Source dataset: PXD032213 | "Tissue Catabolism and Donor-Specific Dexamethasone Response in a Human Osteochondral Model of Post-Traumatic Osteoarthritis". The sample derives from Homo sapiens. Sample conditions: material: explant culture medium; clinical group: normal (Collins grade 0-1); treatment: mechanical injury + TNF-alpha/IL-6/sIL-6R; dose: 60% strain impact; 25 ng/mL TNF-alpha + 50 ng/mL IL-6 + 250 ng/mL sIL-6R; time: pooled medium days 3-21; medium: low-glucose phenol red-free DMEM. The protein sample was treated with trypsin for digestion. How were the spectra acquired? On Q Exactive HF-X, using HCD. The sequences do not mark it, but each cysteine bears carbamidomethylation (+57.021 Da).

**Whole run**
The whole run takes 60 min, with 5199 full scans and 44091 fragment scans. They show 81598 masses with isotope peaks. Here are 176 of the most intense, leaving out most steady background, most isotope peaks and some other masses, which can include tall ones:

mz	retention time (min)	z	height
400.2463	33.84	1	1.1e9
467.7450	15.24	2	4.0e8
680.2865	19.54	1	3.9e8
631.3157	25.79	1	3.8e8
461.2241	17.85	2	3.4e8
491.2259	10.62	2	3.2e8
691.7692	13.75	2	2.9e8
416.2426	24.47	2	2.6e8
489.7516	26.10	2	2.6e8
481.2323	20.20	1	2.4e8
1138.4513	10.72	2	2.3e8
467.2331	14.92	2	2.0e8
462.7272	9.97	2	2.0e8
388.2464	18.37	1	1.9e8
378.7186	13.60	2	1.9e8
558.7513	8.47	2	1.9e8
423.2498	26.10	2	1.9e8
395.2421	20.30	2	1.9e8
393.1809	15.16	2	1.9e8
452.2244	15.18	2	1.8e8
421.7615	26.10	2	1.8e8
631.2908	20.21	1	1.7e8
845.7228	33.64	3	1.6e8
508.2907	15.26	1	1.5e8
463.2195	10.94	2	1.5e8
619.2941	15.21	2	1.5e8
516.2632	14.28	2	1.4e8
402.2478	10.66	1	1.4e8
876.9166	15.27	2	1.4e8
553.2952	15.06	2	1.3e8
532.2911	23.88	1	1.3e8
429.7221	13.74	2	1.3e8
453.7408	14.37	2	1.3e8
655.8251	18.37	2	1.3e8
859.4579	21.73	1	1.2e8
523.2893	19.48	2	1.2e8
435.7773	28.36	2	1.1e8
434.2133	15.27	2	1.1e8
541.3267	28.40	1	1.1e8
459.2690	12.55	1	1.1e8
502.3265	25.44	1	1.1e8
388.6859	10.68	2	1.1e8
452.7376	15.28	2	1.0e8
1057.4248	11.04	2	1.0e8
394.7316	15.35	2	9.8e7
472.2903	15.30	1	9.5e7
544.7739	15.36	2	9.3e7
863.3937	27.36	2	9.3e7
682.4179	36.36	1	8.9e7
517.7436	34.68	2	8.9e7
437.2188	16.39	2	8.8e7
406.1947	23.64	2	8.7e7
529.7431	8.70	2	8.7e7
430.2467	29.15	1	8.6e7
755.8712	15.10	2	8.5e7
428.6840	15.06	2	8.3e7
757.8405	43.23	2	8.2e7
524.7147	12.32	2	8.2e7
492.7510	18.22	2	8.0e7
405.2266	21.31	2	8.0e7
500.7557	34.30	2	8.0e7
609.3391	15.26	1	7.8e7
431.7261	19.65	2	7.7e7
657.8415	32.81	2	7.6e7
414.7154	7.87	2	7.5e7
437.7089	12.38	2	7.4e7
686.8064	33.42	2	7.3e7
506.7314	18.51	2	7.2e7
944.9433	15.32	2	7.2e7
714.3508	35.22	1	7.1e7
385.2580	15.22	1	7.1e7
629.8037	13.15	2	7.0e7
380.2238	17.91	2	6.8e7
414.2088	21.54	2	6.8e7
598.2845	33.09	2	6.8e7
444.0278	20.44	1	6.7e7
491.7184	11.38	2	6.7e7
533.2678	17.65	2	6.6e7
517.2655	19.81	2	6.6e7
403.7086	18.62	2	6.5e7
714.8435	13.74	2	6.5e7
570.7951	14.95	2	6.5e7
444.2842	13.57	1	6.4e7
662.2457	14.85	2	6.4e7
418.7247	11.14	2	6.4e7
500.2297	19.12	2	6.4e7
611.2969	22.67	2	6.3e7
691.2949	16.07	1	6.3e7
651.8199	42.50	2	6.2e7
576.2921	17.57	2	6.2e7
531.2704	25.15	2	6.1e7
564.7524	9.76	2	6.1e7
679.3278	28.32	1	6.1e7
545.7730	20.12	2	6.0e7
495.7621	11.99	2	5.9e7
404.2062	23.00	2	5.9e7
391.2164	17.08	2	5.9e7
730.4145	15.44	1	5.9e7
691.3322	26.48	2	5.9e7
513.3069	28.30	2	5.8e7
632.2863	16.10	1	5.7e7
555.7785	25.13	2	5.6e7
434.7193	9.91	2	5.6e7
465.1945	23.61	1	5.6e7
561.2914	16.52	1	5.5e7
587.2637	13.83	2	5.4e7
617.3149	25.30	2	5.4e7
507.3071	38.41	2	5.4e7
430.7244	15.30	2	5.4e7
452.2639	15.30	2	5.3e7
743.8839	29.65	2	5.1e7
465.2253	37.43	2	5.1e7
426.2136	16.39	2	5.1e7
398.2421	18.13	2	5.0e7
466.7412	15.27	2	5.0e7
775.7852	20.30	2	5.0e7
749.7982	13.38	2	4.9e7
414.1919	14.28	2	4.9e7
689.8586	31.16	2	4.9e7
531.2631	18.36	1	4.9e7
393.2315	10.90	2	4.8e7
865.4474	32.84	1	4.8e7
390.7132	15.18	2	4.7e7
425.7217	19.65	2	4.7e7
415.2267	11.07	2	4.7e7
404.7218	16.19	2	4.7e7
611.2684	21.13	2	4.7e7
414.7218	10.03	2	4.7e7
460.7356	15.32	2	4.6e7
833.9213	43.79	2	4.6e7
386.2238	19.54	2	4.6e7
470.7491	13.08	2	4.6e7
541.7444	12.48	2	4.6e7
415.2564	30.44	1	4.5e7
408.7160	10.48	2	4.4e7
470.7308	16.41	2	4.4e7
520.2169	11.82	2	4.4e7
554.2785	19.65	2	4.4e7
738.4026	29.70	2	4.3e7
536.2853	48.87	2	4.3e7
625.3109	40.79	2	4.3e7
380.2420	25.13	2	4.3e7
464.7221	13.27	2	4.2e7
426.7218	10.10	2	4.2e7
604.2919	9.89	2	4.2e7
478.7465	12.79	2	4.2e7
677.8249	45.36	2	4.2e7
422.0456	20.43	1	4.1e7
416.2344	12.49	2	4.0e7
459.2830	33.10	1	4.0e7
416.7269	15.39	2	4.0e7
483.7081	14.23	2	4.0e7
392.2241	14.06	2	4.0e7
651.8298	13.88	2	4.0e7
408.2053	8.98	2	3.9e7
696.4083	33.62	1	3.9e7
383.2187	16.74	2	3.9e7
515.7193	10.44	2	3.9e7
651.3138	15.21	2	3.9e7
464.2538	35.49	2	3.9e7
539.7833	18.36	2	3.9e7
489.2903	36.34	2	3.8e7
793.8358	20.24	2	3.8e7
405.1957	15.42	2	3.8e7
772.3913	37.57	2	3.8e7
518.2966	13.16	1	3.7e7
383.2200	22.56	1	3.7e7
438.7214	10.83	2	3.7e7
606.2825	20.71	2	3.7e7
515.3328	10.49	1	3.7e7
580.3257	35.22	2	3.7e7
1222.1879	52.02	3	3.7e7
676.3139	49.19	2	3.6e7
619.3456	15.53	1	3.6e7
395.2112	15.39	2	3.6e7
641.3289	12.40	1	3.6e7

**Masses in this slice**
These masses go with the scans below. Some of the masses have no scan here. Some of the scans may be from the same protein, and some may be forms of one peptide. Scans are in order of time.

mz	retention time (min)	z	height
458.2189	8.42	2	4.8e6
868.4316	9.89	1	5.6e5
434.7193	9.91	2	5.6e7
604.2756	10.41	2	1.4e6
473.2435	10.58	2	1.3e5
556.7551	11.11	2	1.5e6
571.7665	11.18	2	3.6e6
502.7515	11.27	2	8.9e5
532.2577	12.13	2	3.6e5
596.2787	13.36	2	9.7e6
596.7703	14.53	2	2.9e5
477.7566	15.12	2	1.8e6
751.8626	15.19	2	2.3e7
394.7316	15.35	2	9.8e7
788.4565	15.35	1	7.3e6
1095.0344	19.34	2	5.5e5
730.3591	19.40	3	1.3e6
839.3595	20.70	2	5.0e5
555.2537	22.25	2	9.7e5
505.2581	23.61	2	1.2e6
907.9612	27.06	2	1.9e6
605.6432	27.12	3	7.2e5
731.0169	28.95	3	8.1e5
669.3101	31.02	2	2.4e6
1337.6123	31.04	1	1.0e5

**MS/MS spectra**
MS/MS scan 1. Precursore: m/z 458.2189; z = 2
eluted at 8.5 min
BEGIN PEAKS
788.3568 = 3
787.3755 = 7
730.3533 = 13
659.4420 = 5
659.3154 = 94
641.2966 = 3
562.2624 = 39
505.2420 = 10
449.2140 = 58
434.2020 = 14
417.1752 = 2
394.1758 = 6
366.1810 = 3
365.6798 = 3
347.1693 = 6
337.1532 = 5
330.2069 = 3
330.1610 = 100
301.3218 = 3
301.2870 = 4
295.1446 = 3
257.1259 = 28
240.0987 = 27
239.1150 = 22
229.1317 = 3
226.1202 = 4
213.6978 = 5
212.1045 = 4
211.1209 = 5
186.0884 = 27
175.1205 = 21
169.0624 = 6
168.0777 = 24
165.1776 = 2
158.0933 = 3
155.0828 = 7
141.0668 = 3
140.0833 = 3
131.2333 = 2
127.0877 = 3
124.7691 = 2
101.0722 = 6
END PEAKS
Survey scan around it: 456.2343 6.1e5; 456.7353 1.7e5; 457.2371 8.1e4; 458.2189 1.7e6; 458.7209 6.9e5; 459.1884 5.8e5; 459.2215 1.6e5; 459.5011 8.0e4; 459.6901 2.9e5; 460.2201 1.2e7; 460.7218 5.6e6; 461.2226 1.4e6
Match: QGAPGASGDR
Certainty: 99%
Source protein: Collagen alpha-1(II) chain (COL2A1, P02458)
Fragment assignments:
* 330.1610 = y7(2+)
* 659.3154 = y7
* 449.2140 = p-18(2+)
* 562.2624 = y6
* 257.1259 = b3
* 186.0884 = b2
* 240.0987 = b3-17
* 168.0777 = b2-18
* 239.1150 = b3-18
* 175.1205 = y1
* 434.2020 = y4
* 730.3533 = y8
* 505.2420 = y5
* 787.3755 = y9
* 155.0828 = internal PG
* 101.0722 = a1
* 169.0624 = b2-17
* 347.1693 = y3
* 394.1758 = b5-17
* 337.1532 = b4-17
* 226.1202 = internal GAP
* 158.0933 = a2
* 229.1317 = a3
* 127.0877 = internal PG-28
* 365.6798 = y8(2+)
* 417.1752 = y4-17

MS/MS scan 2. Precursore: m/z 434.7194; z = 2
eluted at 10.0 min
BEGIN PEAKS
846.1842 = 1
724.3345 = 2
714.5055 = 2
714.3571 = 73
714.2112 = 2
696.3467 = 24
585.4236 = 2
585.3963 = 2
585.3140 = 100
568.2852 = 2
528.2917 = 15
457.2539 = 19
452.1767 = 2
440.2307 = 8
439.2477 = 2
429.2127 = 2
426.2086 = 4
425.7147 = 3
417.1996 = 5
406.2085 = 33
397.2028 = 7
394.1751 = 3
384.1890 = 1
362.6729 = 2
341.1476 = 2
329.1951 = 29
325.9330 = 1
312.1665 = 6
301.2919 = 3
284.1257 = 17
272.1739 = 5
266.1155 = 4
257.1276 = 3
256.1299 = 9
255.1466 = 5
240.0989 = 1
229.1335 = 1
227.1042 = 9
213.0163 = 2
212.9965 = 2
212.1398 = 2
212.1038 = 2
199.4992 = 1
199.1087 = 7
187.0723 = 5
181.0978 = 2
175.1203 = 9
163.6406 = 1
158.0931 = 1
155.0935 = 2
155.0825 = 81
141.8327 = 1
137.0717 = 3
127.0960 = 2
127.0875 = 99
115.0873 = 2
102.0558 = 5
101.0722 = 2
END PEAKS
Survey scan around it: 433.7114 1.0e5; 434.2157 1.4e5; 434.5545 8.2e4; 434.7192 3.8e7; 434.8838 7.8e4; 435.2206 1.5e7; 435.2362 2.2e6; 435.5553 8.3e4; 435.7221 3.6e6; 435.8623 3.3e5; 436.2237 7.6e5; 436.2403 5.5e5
Match: GPEGAQGPR
Certainty: 99%
Source protein: Collagen alpha-1(II) chain (COL2A1, P02458)
Fragment assignments:
* 585.3140 = y6
* 127.0875 = a2
* 155.0825 = b2
* 714.3571 = y7
* 406.2085 = y8(2+)
* 329.1951 = y3
* 696.3467 = y7-18
* 457.2539 = y4
* 284.1257 = b3
* 528.2917 = y5
* 256.1299 = a3
* 227.1042 = internal PE
* 175.1203 = y1
* 440.2307 = y4-17
* 199.1087 = internal PE-28
* 397.2028 = y8-18(2+)
* 312.1665 = y3-17
* 187.0723 = internal EG
* 102.0558 = imm(E)
* 272.1739 = y2
* 255.1466 = y2-17
* 266.1155 = b3-18
* 426.2086 = p-17(2+)
* 425.7147 = p-18(2+)
* 394.1751 = b5-18
* 257.1276 = internal GAQ
* 137.0717 = b2-18
* 101.0722 = imm(Q)
* 568.2852 = y6-17
* 341.1476 = b4
* 158.0931 = y1-17
* 229.1335 = y4(2+)

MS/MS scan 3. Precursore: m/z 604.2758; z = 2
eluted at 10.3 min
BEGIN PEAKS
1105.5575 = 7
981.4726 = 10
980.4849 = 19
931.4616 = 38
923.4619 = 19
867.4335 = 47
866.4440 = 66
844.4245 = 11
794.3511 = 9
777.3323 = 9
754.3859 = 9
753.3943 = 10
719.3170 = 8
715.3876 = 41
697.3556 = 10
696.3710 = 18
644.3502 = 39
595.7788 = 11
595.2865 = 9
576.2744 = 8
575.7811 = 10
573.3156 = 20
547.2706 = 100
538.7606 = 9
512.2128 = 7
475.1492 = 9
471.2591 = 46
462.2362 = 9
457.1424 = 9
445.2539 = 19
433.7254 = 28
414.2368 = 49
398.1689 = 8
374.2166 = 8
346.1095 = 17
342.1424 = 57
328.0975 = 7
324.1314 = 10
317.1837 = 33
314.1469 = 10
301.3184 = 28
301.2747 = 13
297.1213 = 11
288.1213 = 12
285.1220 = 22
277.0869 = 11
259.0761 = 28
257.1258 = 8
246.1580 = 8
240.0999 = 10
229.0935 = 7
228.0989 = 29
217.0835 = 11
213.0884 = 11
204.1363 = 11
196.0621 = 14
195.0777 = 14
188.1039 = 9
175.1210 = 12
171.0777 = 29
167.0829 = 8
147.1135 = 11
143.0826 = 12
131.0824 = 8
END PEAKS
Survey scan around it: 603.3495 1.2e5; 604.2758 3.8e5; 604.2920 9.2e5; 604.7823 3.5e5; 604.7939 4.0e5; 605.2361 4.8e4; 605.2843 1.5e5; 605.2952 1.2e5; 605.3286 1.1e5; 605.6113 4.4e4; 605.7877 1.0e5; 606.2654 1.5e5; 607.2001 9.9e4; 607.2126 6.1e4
Match: EM(+15.99)SEAAQAQAR
Certainty: 99%
Source protein: Cartilage intermediate layer protein 2 (CILP2, Q8IUL8)
Fragment assignments:
* 715.3876 = y7
* 644.3502 = y6
* 931.4616 = y9
* 259.0761 = b2-18
* 573.3156 = y5
* 445.2539 = y4
* 346.1095 = b3-18
* 175.1210 = y1
* 288.1213 = internal SEA
* 213.0884 = b2-64
* 844.4245 = y8
* 277.0869 = b2
* 475.1492 = b4-18
* 246.1580 = y2
* 374.2166 = y3

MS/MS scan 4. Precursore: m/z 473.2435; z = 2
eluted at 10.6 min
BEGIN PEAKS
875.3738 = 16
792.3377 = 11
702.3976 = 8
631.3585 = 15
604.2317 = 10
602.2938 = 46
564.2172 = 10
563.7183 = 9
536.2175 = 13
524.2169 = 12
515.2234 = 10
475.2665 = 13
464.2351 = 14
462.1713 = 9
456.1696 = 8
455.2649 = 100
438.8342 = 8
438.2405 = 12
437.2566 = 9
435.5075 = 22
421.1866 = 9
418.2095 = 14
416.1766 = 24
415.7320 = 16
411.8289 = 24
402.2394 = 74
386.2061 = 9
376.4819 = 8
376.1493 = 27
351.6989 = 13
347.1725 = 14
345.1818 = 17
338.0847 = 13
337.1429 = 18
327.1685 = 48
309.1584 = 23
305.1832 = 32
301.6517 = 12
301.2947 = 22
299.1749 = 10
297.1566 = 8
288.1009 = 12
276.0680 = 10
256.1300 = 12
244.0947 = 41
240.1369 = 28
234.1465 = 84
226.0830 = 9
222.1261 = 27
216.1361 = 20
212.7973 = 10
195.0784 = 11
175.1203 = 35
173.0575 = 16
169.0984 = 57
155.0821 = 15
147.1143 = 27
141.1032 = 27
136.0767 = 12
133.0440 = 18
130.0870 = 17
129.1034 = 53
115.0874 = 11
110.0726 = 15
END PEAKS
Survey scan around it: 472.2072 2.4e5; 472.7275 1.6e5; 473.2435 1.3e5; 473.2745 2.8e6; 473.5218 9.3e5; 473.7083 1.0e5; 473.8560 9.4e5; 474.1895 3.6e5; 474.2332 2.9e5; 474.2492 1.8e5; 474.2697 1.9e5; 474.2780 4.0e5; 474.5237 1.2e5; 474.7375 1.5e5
Match: DGAAGVKGDR
Certainty: 90%
Source protein: Collagen alpha-1(II) chain (COL2A1, P02458)
Fragment assignments:
* 244.0947 = b3
* 175.1203 = y1
* 415.7320 = y9(2+)
* 173.0575 = b2
* 631.3585 = y6
* 347.1725 = y3
* 464.2351 = p-18(2+)
* 351.6989 = y7(2+)
* 475.2665 = y4
* 226.0830 = b3-18
* 702.3976 = y7

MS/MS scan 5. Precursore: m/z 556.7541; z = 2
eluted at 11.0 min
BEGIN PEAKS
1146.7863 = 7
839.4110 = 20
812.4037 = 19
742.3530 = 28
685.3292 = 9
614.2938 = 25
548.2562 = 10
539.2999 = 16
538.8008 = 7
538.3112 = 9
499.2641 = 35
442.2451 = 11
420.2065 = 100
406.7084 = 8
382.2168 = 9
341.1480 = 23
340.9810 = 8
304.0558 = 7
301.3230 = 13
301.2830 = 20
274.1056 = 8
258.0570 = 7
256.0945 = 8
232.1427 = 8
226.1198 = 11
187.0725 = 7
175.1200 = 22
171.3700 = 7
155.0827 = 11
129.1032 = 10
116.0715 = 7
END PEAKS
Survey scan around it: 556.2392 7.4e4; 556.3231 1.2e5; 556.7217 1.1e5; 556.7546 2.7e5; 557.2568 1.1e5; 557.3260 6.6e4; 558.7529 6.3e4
Match: EGSPGADGPP(+15.99)GR
Certainty: 70%
Also possible: other - 30%
Source protein: Collagen alpha-1(II) chain (COL2A1, P02458), if the peptide is right
Fragment assignments:
* 420.2065 = y9(2+)
* 499.2641 = y5
* 742.3530 = y8
* 614.2938 = y6
* 341.1480 = internal PGAD
* 175.1200 = y1
* 839.4110 = y9
* 155.0827 = internal PG
* 226.1198 = internal PGA
* 442.2451 = y4
* 685.3292 = y7
* 274.1056 = b3
* 256.0945 = b3-18
* 232.1427 = y2
* 187.0725 = b2

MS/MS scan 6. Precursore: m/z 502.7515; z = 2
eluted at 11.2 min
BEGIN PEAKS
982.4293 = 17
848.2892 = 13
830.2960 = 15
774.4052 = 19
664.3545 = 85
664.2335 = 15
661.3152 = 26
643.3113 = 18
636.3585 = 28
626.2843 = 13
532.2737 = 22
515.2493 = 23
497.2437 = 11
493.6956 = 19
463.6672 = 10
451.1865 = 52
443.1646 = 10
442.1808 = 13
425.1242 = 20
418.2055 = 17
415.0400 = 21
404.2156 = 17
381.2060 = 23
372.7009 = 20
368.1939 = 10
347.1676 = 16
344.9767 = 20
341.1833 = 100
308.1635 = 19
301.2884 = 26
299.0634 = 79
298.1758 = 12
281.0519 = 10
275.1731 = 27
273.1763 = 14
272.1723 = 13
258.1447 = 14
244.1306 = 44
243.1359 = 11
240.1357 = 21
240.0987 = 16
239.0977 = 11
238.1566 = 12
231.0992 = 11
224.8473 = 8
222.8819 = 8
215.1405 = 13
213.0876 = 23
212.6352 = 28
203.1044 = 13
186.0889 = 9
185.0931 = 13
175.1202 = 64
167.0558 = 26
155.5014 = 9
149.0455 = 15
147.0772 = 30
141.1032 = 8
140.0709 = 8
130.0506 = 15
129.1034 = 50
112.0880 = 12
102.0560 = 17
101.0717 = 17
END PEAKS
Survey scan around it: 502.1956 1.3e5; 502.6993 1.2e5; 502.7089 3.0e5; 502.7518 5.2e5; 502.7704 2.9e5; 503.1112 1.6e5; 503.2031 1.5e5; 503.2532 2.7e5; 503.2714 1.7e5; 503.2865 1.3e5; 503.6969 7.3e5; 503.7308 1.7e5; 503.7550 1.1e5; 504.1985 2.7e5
Match: ETIEQEKQ
Certainty: 99%
Source protein: Thymosin beta-4 (TMSB4X, P62328)
Fragment assignments:
* 147.0772 = y1
* 275.1731 = y2
* 661.3152 = y5
* 515.2493 = y4-17
* 213.0876 = b2-18
* 532.2737 = y4
* 774.4052 = y6
* 643.3113 = y5-18
* 101.0717 = imm(Q)
* 102.0560 = a1
* 404.2156 = y3
* 130.0506 = y1-17
* 258.1447 = y2-17
* 203.1044 = a2
* 231.0992 = b2

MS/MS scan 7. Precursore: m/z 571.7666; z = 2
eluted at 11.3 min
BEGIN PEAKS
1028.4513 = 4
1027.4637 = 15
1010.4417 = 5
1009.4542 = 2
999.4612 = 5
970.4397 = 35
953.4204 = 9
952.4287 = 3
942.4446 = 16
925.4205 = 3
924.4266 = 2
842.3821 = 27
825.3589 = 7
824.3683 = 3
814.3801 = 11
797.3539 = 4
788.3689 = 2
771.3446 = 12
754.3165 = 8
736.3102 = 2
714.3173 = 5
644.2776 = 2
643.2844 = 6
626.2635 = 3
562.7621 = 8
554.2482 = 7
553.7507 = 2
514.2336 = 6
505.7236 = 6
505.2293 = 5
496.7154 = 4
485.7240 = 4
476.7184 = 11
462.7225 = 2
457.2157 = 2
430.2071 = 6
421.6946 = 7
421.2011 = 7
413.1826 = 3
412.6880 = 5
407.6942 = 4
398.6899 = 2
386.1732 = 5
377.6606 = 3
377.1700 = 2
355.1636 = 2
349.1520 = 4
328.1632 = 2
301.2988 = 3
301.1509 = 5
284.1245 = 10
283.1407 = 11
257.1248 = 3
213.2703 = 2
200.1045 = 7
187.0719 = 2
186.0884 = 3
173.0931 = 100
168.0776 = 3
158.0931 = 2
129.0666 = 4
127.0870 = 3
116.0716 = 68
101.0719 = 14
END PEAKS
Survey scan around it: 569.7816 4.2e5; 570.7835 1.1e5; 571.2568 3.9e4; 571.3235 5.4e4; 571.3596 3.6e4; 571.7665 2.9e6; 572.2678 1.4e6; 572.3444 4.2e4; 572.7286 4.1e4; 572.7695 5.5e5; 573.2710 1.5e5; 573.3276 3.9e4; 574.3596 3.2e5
Match: QGDRGEAGAQGP
Certainty: 99%
Source protein: Collagen alpha-1(II) chain (COL2A1, P02458)
Fragment assignments:
* 173.0931 = y2
* 116.0716 = y1
* 970.4397 = b10
* 842.3821 = b9
* 942.4446 = a10
* 1027.4637 = b11
* 101.0719 = a1
* 771.3446 = b8
* 283.1407 = y3-18
* 814.3801 = a9
* 476.7184 = b10-18(2+)
* 284.1245 = y3-17
* 953.4204 = b10-17
* 562.7621 = p-18(2+)
* 754.3165 = b8-17
* 825.3589 = b9-17
* 421.6946 = b9(2+)
* 200.1045 = internal AQ
* 505.7236 = b11-17(2+)
* 643.2844 = b6
* 514.2336 = b5
* 412.6880 = b9-18(2+)
* 1010.4417 = b11-17
* 386.1732 = b8(2+)
* 714.3173 = b7
* 505.2293 = b11-18(2+)
* 301.1509 = y3
* 999.4612 = a11
* 129.0666 = internal AG
* 349.1520 = b7-17(2+)
* 485.7240 = b10(2+)
* 824.3683 = b9-18
* 257.1248 = internal GAQ
* 186.0884 = b2
* 377.6606 = b8-17(2+)
* 168.0776 = b2-18
* 413.1826 = b9-17(2+)
* 626.2635 = b6-17
* 952.4287 = b10-18
* 377.1700 = b8-18(2+)
* 187.0719 = internal GE
* 158.0931 = a2
* 355.1636 = y4-17
* 1009.4542 = b11-18
* 457.2157 = b4
* 328.1632 = internal AGAQ

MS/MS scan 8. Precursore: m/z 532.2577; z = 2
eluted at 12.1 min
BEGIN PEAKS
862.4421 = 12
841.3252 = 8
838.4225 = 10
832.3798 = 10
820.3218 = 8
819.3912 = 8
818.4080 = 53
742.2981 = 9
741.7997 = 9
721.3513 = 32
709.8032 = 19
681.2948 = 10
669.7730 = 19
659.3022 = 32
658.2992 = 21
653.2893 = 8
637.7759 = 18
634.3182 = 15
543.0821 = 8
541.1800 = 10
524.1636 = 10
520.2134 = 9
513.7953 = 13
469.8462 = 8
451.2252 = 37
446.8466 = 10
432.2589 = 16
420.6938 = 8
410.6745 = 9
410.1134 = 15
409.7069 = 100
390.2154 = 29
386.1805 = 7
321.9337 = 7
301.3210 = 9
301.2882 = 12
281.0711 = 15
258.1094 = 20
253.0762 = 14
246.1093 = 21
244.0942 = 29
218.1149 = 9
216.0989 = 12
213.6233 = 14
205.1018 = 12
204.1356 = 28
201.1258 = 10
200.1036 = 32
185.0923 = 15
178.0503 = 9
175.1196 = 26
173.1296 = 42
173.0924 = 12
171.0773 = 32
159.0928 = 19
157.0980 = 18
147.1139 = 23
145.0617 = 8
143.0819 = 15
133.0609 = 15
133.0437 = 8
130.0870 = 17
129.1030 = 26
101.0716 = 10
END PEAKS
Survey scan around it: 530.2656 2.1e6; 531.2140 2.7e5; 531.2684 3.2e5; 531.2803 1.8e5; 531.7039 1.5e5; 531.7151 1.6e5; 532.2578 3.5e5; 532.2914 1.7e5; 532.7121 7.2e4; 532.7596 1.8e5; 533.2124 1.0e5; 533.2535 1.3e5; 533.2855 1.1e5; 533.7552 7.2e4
Match: SGTPSSDAVSR
Certainty: 99%
Source protein: Coronin-1A (CORO1A, P31146)
Fragment assignments:
* 409.7069 = y8(2+)
* 818.4080 = y8
* 451.2252 = y9-18(2+)
* 721.3513 = y7
* 175.1196 = y1
* 246.1093 = b3
* 432.2589 = y4
* 634.3182 = y6
* 218.1149 = a3
* 145.0617 = b2

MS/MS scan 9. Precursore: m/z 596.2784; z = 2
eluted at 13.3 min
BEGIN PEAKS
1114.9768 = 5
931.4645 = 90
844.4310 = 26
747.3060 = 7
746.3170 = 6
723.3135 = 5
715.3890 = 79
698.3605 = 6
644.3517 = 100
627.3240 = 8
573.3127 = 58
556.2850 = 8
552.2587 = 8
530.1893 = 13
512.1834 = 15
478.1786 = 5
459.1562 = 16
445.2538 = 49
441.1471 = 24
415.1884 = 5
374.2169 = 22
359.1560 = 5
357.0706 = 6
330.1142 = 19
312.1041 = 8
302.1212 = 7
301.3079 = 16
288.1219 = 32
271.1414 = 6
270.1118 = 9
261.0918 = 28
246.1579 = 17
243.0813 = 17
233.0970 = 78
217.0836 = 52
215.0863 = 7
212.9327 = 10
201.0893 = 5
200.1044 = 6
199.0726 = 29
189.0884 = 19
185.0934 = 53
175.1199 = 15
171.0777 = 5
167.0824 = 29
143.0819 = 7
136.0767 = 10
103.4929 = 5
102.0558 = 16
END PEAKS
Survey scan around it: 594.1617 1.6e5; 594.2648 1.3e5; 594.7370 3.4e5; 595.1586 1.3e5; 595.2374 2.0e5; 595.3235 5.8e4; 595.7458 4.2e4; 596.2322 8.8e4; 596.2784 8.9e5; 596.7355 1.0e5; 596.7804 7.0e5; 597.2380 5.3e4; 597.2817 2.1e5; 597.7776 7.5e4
Relative to scan 3, the neutral mass is about 15.99 Da lighter. The peaks in common include scan 3's y2, y3, y4, y5, y6, y7, y8 and y9. Moved by the same mass: scan 3's b2 to 261.0918.
Match: EMSEAAQAQAR
Certainty: 99%
Source protein: Cartilage intermediate layer protein 2 (CILP2, Q8IUL8)
Fragment assignments:
* 644.3517 = y6
* 931.4645 = y9
* 715.3890 = y7
* 233.0970 = a2
* 573.3127 = y5
* 217.0836 = internal SE
* 445.2538 = y4
* 288.1219 = internal SEA
* 199.0726 = internal SE-18
* 261.0918 = b2
* 844.4310 = y8
* 374.2169 = y3
* 189.0884 = internal SE-28
* 330.1142 = b3-18
* 243.0813 = b2-18
* 246.1579 = y2
* 459.1562 = b4-18
* 102.0558 = a1
* 175.1199 = y1
* 530.1893 = b5-18
* 270.1118 = internal SEA-18
* 556.2850 = y5-17
* 627.3240 = y6-17
* 143.0819 = internal AA
* 747.3060 = b7
* 698.3605 = y7-17
* 271.1414 = internal AAQ
* 200.1044 = internal AQ
* 201.0893 = internal EA
* 359.1560 = internal SEAA

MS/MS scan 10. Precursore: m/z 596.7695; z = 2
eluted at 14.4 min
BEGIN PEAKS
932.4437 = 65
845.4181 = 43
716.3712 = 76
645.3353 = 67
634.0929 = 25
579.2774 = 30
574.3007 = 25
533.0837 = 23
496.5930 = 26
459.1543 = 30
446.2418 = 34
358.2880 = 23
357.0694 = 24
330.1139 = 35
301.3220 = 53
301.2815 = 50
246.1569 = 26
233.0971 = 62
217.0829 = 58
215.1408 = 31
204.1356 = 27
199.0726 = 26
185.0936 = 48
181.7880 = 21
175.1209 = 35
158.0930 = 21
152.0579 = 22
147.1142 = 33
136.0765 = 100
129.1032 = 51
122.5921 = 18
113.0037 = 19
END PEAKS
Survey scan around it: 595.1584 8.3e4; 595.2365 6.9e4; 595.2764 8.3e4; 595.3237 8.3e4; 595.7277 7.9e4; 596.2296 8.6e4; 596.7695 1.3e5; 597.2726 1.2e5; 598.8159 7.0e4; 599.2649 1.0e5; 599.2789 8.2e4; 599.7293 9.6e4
Against scan 9, this peptide measures about 0.98 Da heavier. Recurring here: scan 9's y1 and y2. Moved by the same mass: scan 9's y4 to 446.2418, y5 to 574.3007, y6 to 645.3353, y7 to 716.3712, y8 to 845.4181.
Match: EMSEAAQAQ(+0.98)AR
Certainty: 95%
Source protein: Cartilage intermediate layer protein 2 (CILP2, Q8IUL8)
Fragment assignments:
* 716.3712 = y7
* 645.3353 = y6
* 932.4437 = y9
* 233.0971 = a2
* 217.0829 = internal SE
* 845.4181 = y8
* 175.1209 = y1
* 330.1139 = b3-18
* 446.2418 = y4
* 459.1543 = b4-18
* 199.0726 = internal SE-18
* 246.1569 = y2
* 574.3007 = y5
* 158.0930 = y1-17

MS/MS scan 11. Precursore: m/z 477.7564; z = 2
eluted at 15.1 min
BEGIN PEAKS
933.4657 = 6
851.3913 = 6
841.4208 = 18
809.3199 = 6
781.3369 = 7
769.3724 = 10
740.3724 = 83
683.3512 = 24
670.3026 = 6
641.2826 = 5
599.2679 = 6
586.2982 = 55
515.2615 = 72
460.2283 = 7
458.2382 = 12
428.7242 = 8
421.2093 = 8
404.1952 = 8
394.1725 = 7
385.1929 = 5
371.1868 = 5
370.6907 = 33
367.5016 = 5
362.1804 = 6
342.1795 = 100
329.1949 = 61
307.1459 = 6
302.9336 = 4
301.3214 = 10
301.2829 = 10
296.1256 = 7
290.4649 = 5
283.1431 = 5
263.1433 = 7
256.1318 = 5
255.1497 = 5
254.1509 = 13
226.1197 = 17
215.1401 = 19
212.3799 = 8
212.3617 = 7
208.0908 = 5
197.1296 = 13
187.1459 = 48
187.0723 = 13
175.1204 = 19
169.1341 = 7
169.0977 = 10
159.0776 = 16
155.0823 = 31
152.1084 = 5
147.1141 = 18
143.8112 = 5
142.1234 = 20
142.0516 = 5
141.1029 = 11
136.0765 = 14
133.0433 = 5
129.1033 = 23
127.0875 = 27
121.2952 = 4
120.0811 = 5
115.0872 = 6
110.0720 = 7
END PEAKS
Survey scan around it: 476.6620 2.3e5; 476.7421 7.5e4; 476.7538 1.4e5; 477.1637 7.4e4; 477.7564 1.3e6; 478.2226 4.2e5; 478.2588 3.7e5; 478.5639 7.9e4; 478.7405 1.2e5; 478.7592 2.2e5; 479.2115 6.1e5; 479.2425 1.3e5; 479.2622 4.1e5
Match: LTGPAGEPGR
Certainty: 99%
Source protein: Collagen alpha-1(II) chain (COL2A1, P02458)
Fragment assignments:
* 342.1795 = y7(2+)
* 740.3724 = y8
* 515.2615 = y5
* 329.1949 = y3
* 586.2982 = y6
* 187.1459 = a2
* 370.6907 = y8(2+)
* 155.0823 = internal GP
* 127.0875 = internal GP-28
* 683.3512 = y7
* 175.1204 = y1
* 215.1401 = b2
* 841.4208 = y9
* 226.1197 = internal GPA
* 159.0776 = internal TG
* 197.1296 = b2-18
* 187.0723 = internal GE
* 254.1509 = b3-18
* 458.2382 = y4
* 141.1029 = internal PA-28
* 169.0977 = internal PA
* 362.1804 = y8-17(2+)
* 256.1318 = internal TGP
* 283.1431 = internal GPAG

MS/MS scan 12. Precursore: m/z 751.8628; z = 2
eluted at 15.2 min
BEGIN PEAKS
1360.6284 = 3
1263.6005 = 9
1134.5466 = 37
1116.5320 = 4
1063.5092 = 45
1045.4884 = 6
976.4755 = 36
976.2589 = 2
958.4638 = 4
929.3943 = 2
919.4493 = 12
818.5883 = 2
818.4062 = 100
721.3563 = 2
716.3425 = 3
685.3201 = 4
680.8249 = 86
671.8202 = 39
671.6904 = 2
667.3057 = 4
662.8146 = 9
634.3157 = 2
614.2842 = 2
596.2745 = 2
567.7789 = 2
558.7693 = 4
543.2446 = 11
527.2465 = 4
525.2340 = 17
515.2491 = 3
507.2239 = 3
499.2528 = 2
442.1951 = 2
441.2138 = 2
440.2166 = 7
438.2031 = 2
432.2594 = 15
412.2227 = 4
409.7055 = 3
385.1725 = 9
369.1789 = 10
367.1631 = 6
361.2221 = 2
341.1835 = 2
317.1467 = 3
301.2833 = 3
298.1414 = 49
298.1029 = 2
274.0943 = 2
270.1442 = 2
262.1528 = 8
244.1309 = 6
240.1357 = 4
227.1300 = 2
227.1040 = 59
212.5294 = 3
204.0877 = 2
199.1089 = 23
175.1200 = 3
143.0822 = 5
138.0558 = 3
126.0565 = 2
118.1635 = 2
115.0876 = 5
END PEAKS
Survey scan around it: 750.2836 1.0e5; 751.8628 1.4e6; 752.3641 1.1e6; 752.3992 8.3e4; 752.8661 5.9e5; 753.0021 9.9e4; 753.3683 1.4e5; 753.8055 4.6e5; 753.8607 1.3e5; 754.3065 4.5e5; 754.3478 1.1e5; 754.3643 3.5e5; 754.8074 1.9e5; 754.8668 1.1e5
Against scan 8, the neutral mass is about 439.21 Da heavier. The peaks in common include scan 8's y1, y4, y6, y7, y8 and y8(2+). Shifted by that mass: scan 8's b3 to 685.3201 (b8 here).
Match: AAPEASGTPSSDAVSR
Certainty: 99%
Source protein: Coronin-1A (CORO1A, P31146)
Fragment assignments:
* 818.4062 = y8
* 680.8249 = y14(2+)
* 227.1040 = internal PE
* 298.1414 = internal APE
* 1063.5092 = y11
* 671.8202 = y14-18(2+)
* 1134.5466 = y12
* 976.4755 = y10
* 199.1089 = internal TP
* 432.2594 = y4
* 919.4493 = y9
* 543.2446 = internal PEASGT
* 369.1789 = b4
* 385.1725 = internal PEAS
* 1263.6005 = y13
* 262.1528 = y2
* 440.2166 = b5
* 1045.4884 = y11-18
* 115.0876 = a2
* 143.0822 = b2
* 1116.5320 = y12-18
* 558.7693 = y12-18(2+)
* 412.2227 = a5
* 240.1357 = b3
* 958.4638 = y10-18
* 685.3201 = b8
* 667.3057 = b8-18
* 527.2465 = b6
* 175.1200 = y1
* 716.3425 = y15(2+)
* 409.7055 = y8(2+)
* 317.1467 = internal ASGT
* 634.3157 = y6
* 341.1835 = a4
* 361.2221 = y3
* 442.1951 = internal PEASG
* 499.2528 = a6
* 721.3563 = y7
* 567.7789 = y12(2+)

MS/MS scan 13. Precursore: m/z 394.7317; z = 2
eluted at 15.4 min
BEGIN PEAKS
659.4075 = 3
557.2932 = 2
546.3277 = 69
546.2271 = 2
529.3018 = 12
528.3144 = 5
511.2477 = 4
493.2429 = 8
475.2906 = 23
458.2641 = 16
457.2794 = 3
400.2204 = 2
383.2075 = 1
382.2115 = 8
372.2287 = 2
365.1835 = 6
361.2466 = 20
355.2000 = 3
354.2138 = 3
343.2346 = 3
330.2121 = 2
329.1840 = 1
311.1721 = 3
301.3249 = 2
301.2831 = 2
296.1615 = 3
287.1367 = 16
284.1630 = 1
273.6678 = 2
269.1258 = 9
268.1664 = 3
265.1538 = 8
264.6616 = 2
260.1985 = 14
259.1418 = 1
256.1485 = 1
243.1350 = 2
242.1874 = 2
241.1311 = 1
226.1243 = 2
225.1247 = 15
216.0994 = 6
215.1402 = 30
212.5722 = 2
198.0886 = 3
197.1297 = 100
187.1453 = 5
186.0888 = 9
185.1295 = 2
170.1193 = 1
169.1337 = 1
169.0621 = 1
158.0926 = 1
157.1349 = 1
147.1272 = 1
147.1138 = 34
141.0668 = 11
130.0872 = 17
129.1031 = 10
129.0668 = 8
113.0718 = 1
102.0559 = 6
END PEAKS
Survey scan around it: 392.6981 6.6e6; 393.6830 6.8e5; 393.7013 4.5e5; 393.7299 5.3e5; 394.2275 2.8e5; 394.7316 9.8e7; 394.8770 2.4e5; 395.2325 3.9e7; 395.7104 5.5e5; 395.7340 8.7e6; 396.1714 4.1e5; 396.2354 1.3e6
Match: ELANTIK
Certainty: 99%
Source protein: Protein S100-A12 (S100A12, P80511)
Fragment assignments:
* 546.3277 = y5
* 147.1138 = y1
* 215.1402 = a2
* 475.2906 = y4
* 361.2466 = y3
* 130.0872 = y1-17
* 287.1367 = internal ANT
* 458.2641 = y4-17
* 225.1247 = b2-18
* 260.1985 = y2
* 529.3018 = y5-17
* 129.1031 = y1-18
* 186.0888 = internal AN
* 269.1258 = internal ANT-18
* 265.1538 = y5-17(2+)
* 102.0559 = a1
* 216.0994 = internal NT
* 528.3144 = y5-18
* 296.1615 = b3-18
* 457.2794 = y4-18
* 659.4075 = y6
* 311.1721 = internal NTI-18
* 343.2346 = y3-18
* 198.0886 = internal NT-18
* 264.6616 = y5-18(2+)
* 243.1350 = b2
* 273.6678 = y5(2+)
* 400.2204 = internal LANT
* 242.1874 = y2-18
* 185.1295 = internal LA
* 330.2121 = y6(2+)
* 157.1349 = internal LA-28
* 158.0926 = internal AN-28
* 329.1840 = internal NTI

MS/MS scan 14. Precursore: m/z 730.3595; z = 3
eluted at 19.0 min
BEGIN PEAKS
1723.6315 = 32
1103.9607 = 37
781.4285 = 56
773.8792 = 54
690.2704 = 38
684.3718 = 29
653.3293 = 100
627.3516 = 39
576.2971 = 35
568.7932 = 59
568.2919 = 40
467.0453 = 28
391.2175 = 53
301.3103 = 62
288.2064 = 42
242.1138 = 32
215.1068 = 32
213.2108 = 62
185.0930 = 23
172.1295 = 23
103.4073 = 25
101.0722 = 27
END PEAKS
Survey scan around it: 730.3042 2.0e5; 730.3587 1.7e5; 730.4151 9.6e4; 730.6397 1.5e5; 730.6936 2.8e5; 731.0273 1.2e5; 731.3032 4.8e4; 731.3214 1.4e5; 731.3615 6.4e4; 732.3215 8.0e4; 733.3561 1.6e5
Match: GETGAVGAP(+15.99)GAP(+15.99)GPP(+15.99)GSPGPAGPTGK
Certainty: 35%
Also possible: other - 65%
Source protein: Collagen alpha-1(II) chain (COL2A1, P02458), if the peptide is right
Fragment assignments:
* 653.3293 = y15(2+)
* 781.4285 = y9
* 773.8792 = y18(2+)
* 391.2175 = y9(2+)
* 568.2919 = y13(2+)
* 627.3516 = y7
* 242.1138 = internal GAP(+15.99)
* 684.3718 = y8
* 185.0930 = internal AP(+15.99)

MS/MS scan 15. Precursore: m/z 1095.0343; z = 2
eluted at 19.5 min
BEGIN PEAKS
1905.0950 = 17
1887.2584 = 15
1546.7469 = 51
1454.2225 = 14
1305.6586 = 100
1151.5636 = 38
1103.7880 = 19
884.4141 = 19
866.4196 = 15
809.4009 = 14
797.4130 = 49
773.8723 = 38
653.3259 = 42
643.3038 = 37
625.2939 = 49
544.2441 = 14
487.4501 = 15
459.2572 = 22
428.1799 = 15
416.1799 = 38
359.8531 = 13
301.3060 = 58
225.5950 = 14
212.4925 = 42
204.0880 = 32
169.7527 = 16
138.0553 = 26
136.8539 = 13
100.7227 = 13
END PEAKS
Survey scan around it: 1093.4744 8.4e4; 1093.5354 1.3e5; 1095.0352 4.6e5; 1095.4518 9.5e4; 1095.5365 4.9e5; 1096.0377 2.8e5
Match: GETGAVGAP(+15.99)GAPGPP(+15.99)GSP(+15.99)GPAGPTGK
Certainty: 35%
Also possible: other - 65%
Source protein: Collagen alpha-1(II) chain (COL2A1, P02458), if the peptide is right
Fragment assignments:
* 1305.6586 = y15
* 1546.7469 = y18
* 625.2939 = b8-18
* 797.4130 = y9
* 653.3259 = y15(2+)
* 1151.5636 = y13
* 773.8723 = y18(2+)
* 416.1799 = b5
* 643.3038 = b8
* 459.2572 = y5
* 884.4141 = b11
* 428.1799 = internal P(+15.99)GSP(+15.99)G
* 866.4196 = y10-18
* 809.4009 = y19(2+)

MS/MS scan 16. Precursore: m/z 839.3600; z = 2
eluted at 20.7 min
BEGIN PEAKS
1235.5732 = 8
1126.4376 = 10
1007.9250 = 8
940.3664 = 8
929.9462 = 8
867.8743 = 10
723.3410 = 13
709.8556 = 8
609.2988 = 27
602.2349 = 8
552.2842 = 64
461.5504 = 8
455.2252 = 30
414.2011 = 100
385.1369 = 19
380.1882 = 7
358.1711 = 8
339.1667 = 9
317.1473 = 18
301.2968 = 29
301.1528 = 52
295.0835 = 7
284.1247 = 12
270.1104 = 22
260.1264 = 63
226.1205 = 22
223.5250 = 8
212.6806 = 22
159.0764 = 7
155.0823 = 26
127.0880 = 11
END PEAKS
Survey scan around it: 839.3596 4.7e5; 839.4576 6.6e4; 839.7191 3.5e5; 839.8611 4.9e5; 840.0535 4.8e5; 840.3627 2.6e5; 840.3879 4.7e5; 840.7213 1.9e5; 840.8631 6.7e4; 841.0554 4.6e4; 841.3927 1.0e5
Match: GEPGDDGPSGAEGPPGPQG
Certainty: 90%
Source protein: Collagen alpha-1(II) chain (COL2A1, P02458)
Fragment assignments:
* 552.2842 = y6
* 301.1528 = y3
* 455.2252 = y5
* 609.2988 = y7
* 270.1104 = internal PGD
* 385.1369 = internal PGDD
* 284.1247 = b3
* 1126.4376 = b13
* 940.3664 = b11
* 358.1711 = y4
* 159.0764 = a2

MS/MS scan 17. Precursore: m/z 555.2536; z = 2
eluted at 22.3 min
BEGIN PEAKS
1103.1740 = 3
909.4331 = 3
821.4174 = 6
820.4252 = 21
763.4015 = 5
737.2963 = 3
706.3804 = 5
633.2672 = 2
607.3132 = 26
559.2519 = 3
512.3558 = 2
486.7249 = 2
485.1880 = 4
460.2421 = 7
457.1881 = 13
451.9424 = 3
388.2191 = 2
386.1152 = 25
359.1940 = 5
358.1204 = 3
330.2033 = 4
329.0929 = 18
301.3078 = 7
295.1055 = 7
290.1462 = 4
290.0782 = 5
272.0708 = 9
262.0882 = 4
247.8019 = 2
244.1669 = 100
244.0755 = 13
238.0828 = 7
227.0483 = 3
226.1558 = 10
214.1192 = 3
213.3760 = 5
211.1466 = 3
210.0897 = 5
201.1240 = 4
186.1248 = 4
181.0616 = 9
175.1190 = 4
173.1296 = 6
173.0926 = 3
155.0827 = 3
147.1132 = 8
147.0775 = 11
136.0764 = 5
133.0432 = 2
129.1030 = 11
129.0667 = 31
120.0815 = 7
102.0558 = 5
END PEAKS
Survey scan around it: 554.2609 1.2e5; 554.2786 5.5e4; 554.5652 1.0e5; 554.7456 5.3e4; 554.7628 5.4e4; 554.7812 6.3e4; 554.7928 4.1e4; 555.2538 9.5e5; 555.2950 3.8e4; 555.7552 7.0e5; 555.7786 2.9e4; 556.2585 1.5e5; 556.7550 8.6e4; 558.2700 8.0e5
Match: ECGGVFTDPK
Certainty: 99%
Source protein: Tumor necrosis factor-inducible gene 6 protein (TNFAIP6, P98066)
Fragment assignments:
* 244.1669 = y2
* 607.3132 = y5
* 386.1152 = b4-18
* 820.4252 = y8
* 329.0929 = b3-18
* 129.1030 = y1-18
* 226.1558 = y2-18
* 272.0708 = b2-18
* 147.1132 = y1
* 460.2421 = y4
* 120.0815 = imm(F)
* 290.0782 = b2
* 102.0558 = a1
* 359.1940 = y3
* 706.3804 = y6
* 763.4015 = y7
* 262.0882 = a2
* 485.1880 = b5-18
* 214.1192 = internal GGV
* 133.0432 = imm(C(cam))

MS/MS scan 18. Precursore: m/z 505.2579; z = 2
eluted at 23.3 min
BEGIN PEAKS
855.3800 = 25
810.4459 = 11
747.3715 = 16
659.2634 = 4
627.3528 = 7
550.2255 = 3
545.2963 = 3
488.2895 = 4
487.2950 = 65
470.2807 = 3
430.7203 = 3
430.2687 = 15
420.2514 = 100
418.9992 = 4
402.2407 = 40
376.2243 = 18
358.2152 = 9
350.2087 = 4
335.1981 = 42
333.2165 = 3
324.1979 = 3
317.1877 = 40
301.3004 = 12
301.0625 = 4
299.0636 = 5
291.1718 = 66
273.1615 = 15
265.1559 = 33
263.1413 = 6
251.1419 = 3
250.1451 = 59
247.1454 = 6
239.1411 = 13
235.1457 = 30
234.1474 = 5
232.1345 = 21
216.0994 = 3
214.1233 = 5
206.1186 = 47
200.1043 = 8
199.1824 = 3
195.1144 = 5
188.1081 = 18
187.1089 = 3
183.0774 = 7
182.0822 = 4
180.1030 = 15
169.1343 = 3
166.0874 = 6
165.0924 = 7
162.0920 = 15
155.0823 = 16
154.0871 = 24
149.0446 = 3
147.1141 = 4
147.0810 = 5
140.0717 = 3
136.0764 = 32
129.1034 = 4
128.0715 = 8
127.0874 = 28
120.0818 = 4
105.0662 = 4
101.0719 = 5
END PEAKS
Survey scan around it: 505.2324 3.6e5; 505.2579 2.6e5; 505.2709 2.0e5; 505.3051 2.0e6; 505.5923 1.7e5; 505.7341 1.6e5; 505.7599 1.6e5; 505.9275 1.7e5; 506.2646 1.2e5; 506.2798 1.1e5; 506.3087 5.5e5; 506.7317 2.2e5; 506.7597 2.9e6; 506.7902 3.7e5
Match: YVAMDPVSK
Certainty: 90%
Source protein: Tumor necrosis factor-inducible gene 6 protein (TNFAIP6, P98066)
Fragment assignments:
* 136.0764 = imm(Y)
* 235.1457 = a2
* 747.3715 = y7
* 430.2687 = y4
* 263.1413 = b2
* 234.1474 = y2
* 129.1034 = y1-18
* 147.1141 = y1
* 545.2963 = y5
* 333.2165 = y3

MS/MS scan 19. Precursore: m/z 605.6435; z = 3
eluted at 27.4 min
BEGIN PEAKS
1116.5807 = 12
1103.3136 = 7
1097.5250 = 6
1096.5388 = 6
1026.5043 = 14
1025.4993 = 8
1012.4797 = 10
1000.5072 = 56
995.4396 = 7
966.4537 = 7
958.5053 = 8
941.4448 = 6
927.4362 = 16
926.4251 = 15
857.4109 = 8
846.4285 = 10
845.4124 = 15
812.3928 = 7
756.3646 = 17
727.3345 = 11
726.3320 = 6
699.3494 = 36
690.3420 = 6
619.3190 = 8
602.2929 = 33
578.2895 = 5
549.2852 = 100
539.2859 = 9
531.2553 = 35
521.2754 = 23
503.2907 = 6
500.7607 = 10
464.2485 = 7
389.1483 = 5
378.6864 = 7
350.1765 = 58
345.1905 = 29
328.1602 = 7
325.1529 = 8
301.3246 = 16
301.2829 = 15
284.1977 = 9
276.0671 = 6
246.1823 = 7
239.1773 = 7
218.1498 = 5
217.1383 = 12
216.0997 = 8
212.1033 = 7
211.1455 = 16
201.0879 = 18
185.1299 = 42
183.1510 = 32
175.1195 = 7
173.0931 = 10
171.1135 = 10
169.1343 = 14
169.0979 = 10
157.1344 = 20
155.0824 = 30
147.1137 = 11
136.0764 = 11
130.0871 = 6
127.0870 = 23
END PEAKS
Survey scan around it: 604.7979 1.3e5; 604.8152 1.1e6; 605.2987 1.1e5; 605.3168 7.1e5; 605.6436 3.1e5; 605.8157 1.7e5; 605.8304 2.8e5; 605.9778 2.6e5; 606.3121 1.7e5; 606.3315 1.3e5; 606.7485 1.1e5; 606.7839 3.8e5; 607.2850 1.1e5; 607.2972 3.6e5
Match: GPP(+15.99)GPVGPP(+15.99)GLTGPAGEP(+15.99)GR
Certainty: 70%
Also possible: other - 30%
Source protein: Collagen alpha-1(II) chain (COL2A1, P02458), if the peptide is right
Fragment assignments:
* 350.1765 = y7(2+)
* 699.3494 = y7
* 531.2553 = y5
* 602.2929 = y6
* 155.0824 = b2
* 345.1905 = y3
* 521.2754 = b6
* 127.0870 = a2
* 756.3646 = y8
* 845.4124 = b10
* 1116.5807 = b13
* 539.2859 = internal PP(+15.99)GLTG
* 619.3190 = y13(2+)
* 325.1529 = b4
* 958.5053 = b11
* 857.4109 = y9
* 175.1195 = y1
* 378.6864 = y8(2+)
* 328.1602 = y3-17
* 578.2895 = b7

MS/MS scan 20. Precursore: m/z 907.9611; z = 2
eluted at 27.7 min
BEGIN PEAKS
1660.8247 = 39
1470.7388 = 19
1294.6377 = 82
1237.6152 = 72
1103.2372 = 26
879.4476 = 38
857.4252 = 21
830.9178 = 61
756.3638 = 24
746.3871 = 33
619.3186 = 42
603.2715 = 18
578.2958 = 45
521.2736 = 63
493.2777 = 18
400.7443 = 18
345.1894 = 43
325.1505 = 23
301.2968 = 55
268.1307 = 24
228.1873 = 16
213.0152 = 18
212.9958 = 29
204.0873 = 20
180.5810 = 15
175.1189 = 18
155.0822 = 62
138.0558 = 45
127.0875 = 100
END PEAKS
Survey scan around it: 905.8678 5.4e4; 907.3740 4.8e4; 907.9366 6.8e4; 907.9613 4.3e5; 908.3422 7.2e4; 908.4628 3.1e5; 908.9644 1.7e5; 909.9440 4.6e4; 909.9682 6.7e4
Match: GPP(+15.99)GPVGPP(+15.99)GLTGPAGEP(+15.99)GR
Certainty: 70%
Also possible: other - 30%
Source protein: Collagen alpha-1(II) chain (COL2A1, P02458), if the peptide is right
Fragment assignments:
* 127.0875 = a2
* 1294.6377 = y14
* 1237.6152 = y13
* 521.2736 = b6
* 155.0822 = b2
* 830.9178 = y18(2+)
* 578.2958 = b7
* 345.1894 = y3
* 619.3186 = y13(2+)
* 1660.8247 = y18
* 879.4476 = y19(2+)
* 268.1307 = b3
* 756.3638 = y8
* 325.1505 = b4
* 857.4252 = y9
* 1470.7388 = b17
* 493.2777 = a6
* 175.1189 = y1

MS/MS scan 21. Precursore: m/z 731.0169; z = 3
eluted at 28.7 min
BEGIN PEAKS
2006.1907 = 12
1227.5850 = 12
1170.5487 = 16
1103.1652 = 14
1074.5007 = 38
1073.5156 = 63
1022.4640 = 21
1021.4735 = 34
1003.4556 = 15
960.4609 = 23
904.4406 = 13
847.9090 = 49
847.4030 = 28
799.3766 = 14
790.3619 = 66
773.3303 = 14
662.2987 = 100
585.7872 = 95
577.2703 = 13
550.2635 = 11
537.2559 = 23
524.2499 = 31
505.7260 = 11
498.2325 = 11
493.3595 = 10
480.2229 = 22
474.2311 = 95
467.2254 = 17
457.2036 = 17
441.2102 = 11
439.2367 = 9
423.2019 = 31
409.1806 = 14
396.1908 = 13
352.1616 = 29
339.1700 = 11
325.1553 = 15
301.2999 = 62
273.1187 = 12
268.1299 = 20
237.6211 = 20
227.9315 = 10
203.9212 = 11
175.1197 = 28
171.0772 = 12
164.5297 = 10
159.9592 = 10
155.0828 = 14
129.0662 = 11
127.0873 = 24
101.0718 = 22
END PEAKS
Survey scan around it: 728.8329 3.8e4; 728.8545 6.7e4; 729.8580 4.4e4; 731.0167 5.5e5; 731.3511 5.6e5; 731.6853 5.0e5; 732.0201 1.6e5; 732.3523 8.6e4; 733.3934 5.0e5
Match: GASGPAGPP(+15.99)GAQGPP(+15.99)GLQGMP(+15.99)GER
Certainty: 70%
Also possible: other - 30%
Source protein: Collagen alpha-1(II) chain (COL2A1, P02458), if the peptide is right
Fragment assignments:
* 662.2987 = y6
* 474.2311 = y4
* 585.7872 = y11(2+)
* 790.3619 = y7
* 1073.5156 = y10
* 847.9090 = y17(2+) 13C
* 1021.4735 = b13
* 524.2499 = internal PP(+15.99)GAQG
* 423.2019 = b6-18
* 352.1616 = b5-18
* 847.4030 = y17(2+)
* 175.1197 = y1
* 127.0873 = internal GP-28
* 960.4609 = y9
* 537.2559 = y10(2+)
* 480.2229 = b7-18
* 101.0718 = a2
* 268.1299 = internal GPP(+15.99)
* 237.6211 = y4(2+)
* 457.2036 = y4-17
* 467.2254 = internal PP(+15.99)GAQ
* 1170.5487 = y11
* 1003.4556 = b13-18
* 155.0828 = internal GP
* 773.3303 = y7-17
* 396.1908 = internal QGPP(+15.99)
* 577.2703 = b8-18
* 1227.5850 = y12
* 171.0772 = internal P(+15.99)G
* 273.1187 = b4
* 498.2325 = b7
* 339.1700 = internal AGPP(+15.99)
* 441.2102 = b6
* 129.0662 = b2

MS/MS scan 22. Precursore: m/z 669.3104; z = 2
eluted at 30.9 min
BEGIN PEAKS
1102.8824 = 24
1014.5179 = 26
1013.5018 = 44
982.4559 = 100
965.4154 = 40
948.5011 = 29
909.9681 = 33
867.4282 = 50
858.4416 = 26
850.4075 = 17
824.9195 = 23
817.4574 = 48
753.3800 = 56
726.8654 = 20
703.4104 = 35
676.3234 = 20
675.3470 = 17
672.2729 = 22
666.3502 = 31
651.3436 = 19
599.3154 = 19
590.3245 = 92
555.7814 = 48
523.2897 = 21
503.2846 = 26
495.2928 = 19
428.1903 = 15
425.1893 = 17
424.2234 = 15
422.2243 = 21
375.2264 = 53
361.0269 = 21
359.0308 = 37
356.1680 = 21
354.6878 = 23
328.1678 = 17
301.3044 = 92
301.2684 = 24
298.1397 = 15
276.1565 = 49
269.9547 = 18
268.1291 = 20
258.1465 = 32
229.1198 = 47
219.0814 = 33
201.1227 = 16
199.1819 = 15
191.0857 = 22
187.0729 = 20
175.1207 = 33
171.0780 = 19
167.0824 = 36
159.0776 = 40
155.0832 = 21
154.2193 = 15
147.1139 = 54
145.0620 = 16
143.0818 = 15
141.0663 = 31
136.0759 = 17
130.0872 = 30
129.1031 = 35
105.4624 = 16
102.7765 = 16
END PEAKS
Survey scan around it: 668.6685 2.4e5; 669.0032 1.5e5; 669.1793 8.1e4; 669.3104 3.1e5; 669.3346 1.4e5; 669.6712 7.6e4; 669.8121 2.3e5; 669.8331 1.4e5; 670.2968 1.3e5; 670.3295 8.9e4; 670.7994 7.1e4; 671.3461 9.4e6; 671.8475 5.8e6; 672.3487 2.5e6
Match: (-17.03)-QMIDNSYQVEK
Certainty: 99%
Source protein: Chitinase-3-like protein 2 (CHI3L2, Q15782)
Fragment assignments:
* 982.4559 = y8
* 753.3800 = y6
* 147.1139 = y1
* 375.2264 = y3
* 867.4282 = y7
* 276.1565 = y2
* 965.4154 = y8-17
* 129.1031 = y1-18
* 258.1465 = y2-18
* 666.3502 = y5
* 130.0872 = y1-17
* 503.2846 = y4
* 672.2729 = b6
* 356.1680 = b3
* 136.0759 = imm(Y)
* 850.4075 = y7-17
* 328.1678 = a3

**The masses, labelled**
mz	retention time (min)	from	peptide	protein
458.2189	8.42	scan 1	QGAPGASGDR	COL2A1
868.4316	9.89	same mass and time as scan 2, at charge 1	GPEGAQGPR	COL2A1
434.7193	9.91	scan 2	GPEGAQGPR	COL2A1
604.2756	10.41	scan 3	EM(+15.99)SEAAQAQAR	CILP2
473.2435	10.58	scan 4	DGAAGVKGDR	COL2A1
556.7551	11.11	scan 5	EGSPGADGPP(+15.99)GR (uncertain)	COL2A1, if the peptide is right
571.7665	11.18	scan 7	QGDRGEAGAQGP	COL2A1
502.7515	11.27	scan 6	ETIEQEKQ	TMSB4X
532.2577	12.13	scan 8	SGTPSSDAVSR	CORO1A
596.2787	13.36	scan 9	EMSEAAQAQAR	CILP2
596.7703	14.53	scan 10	EMSEAAQAQ(+0.98)AR	CILP2
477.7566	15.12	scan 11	LTGPAGEPGR	COL2A1
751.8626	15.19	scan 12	AAPEASGTPSSDAVSR	CORO1A
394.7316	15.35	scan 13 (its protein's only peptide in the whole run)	ELANTIK	S100A12 (rests on one peptide)
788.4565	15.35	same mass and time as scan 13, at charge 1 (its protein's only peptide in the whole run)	ELANTIK	S100A12 (rests on one peptide)
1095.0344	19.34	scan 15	GETGAVGAP(+15.99)GAPGPP(+15.99)GSP(+15.99)GPAGPTGK (only a guess)	COL2A1, if the peptide is right
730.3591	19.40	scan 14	GETGAVGAP(+15.99)GAP(+15.99)GPP(+15.99)GSPGPAGPTGK (only a guess)	COL2A1, if the peptide is right
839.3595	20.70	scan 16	GEPGDDGPSGAEGPPGPQG	COL2A1
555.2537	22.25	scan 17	ECGGVFTDPK	TNFAIP6
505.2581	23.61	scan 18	YVAMDPVSK	TNFAIP6
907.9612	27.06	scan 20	GPP(+15.99)GPVGPP(+15.99)GLTGPAGEP(+15.99)GR (uncertain)	COL2A1, if the peptide is right
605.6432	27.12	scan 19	GPP(+15.99)GPVGPP(+15.99)GLTGPAGEP(+15.99)GR (uncertain)	COL2A1, if the peptide is right
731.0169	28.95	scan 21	GASGPAGPP(+15.99)GAQGPP(+15.99)GLQGMP(+15.99)GER (uncertain)	COL2A1, if the peptide is right
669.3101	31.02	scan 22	(-17.03)-QMIDNSYQVEK	CHI3L2
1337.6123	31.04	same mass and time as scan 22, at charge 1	(-17.03)-QMIDNSYQVEK	CHI3L2

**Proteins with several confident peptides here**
- Scans 1, 2, 4, 7, 11 and 16: 6 peptides of Collagen alpha-1(II) chain (COL2A1, P02458). These scans cover residues 384-392, 957-975, 1007-1016, 1027-1036, 1049-1058 and 1085-1096 of its 1487 residues. Scans 5, 14, 15, 19, 20 and 21 may belong here too.
- Scans 8 and 12: 2 peptides of Coronin-1A (CORO1A, P31146). These scans cover residues 417-432 of its 461 residues.
- Scans 17 and 18: 2 peptides of Tumor necrosis factor-inducible gene 6 protein (TNFAIP6, P98066). These scans cover residues 134-143 and 244-252 of its 277 residues.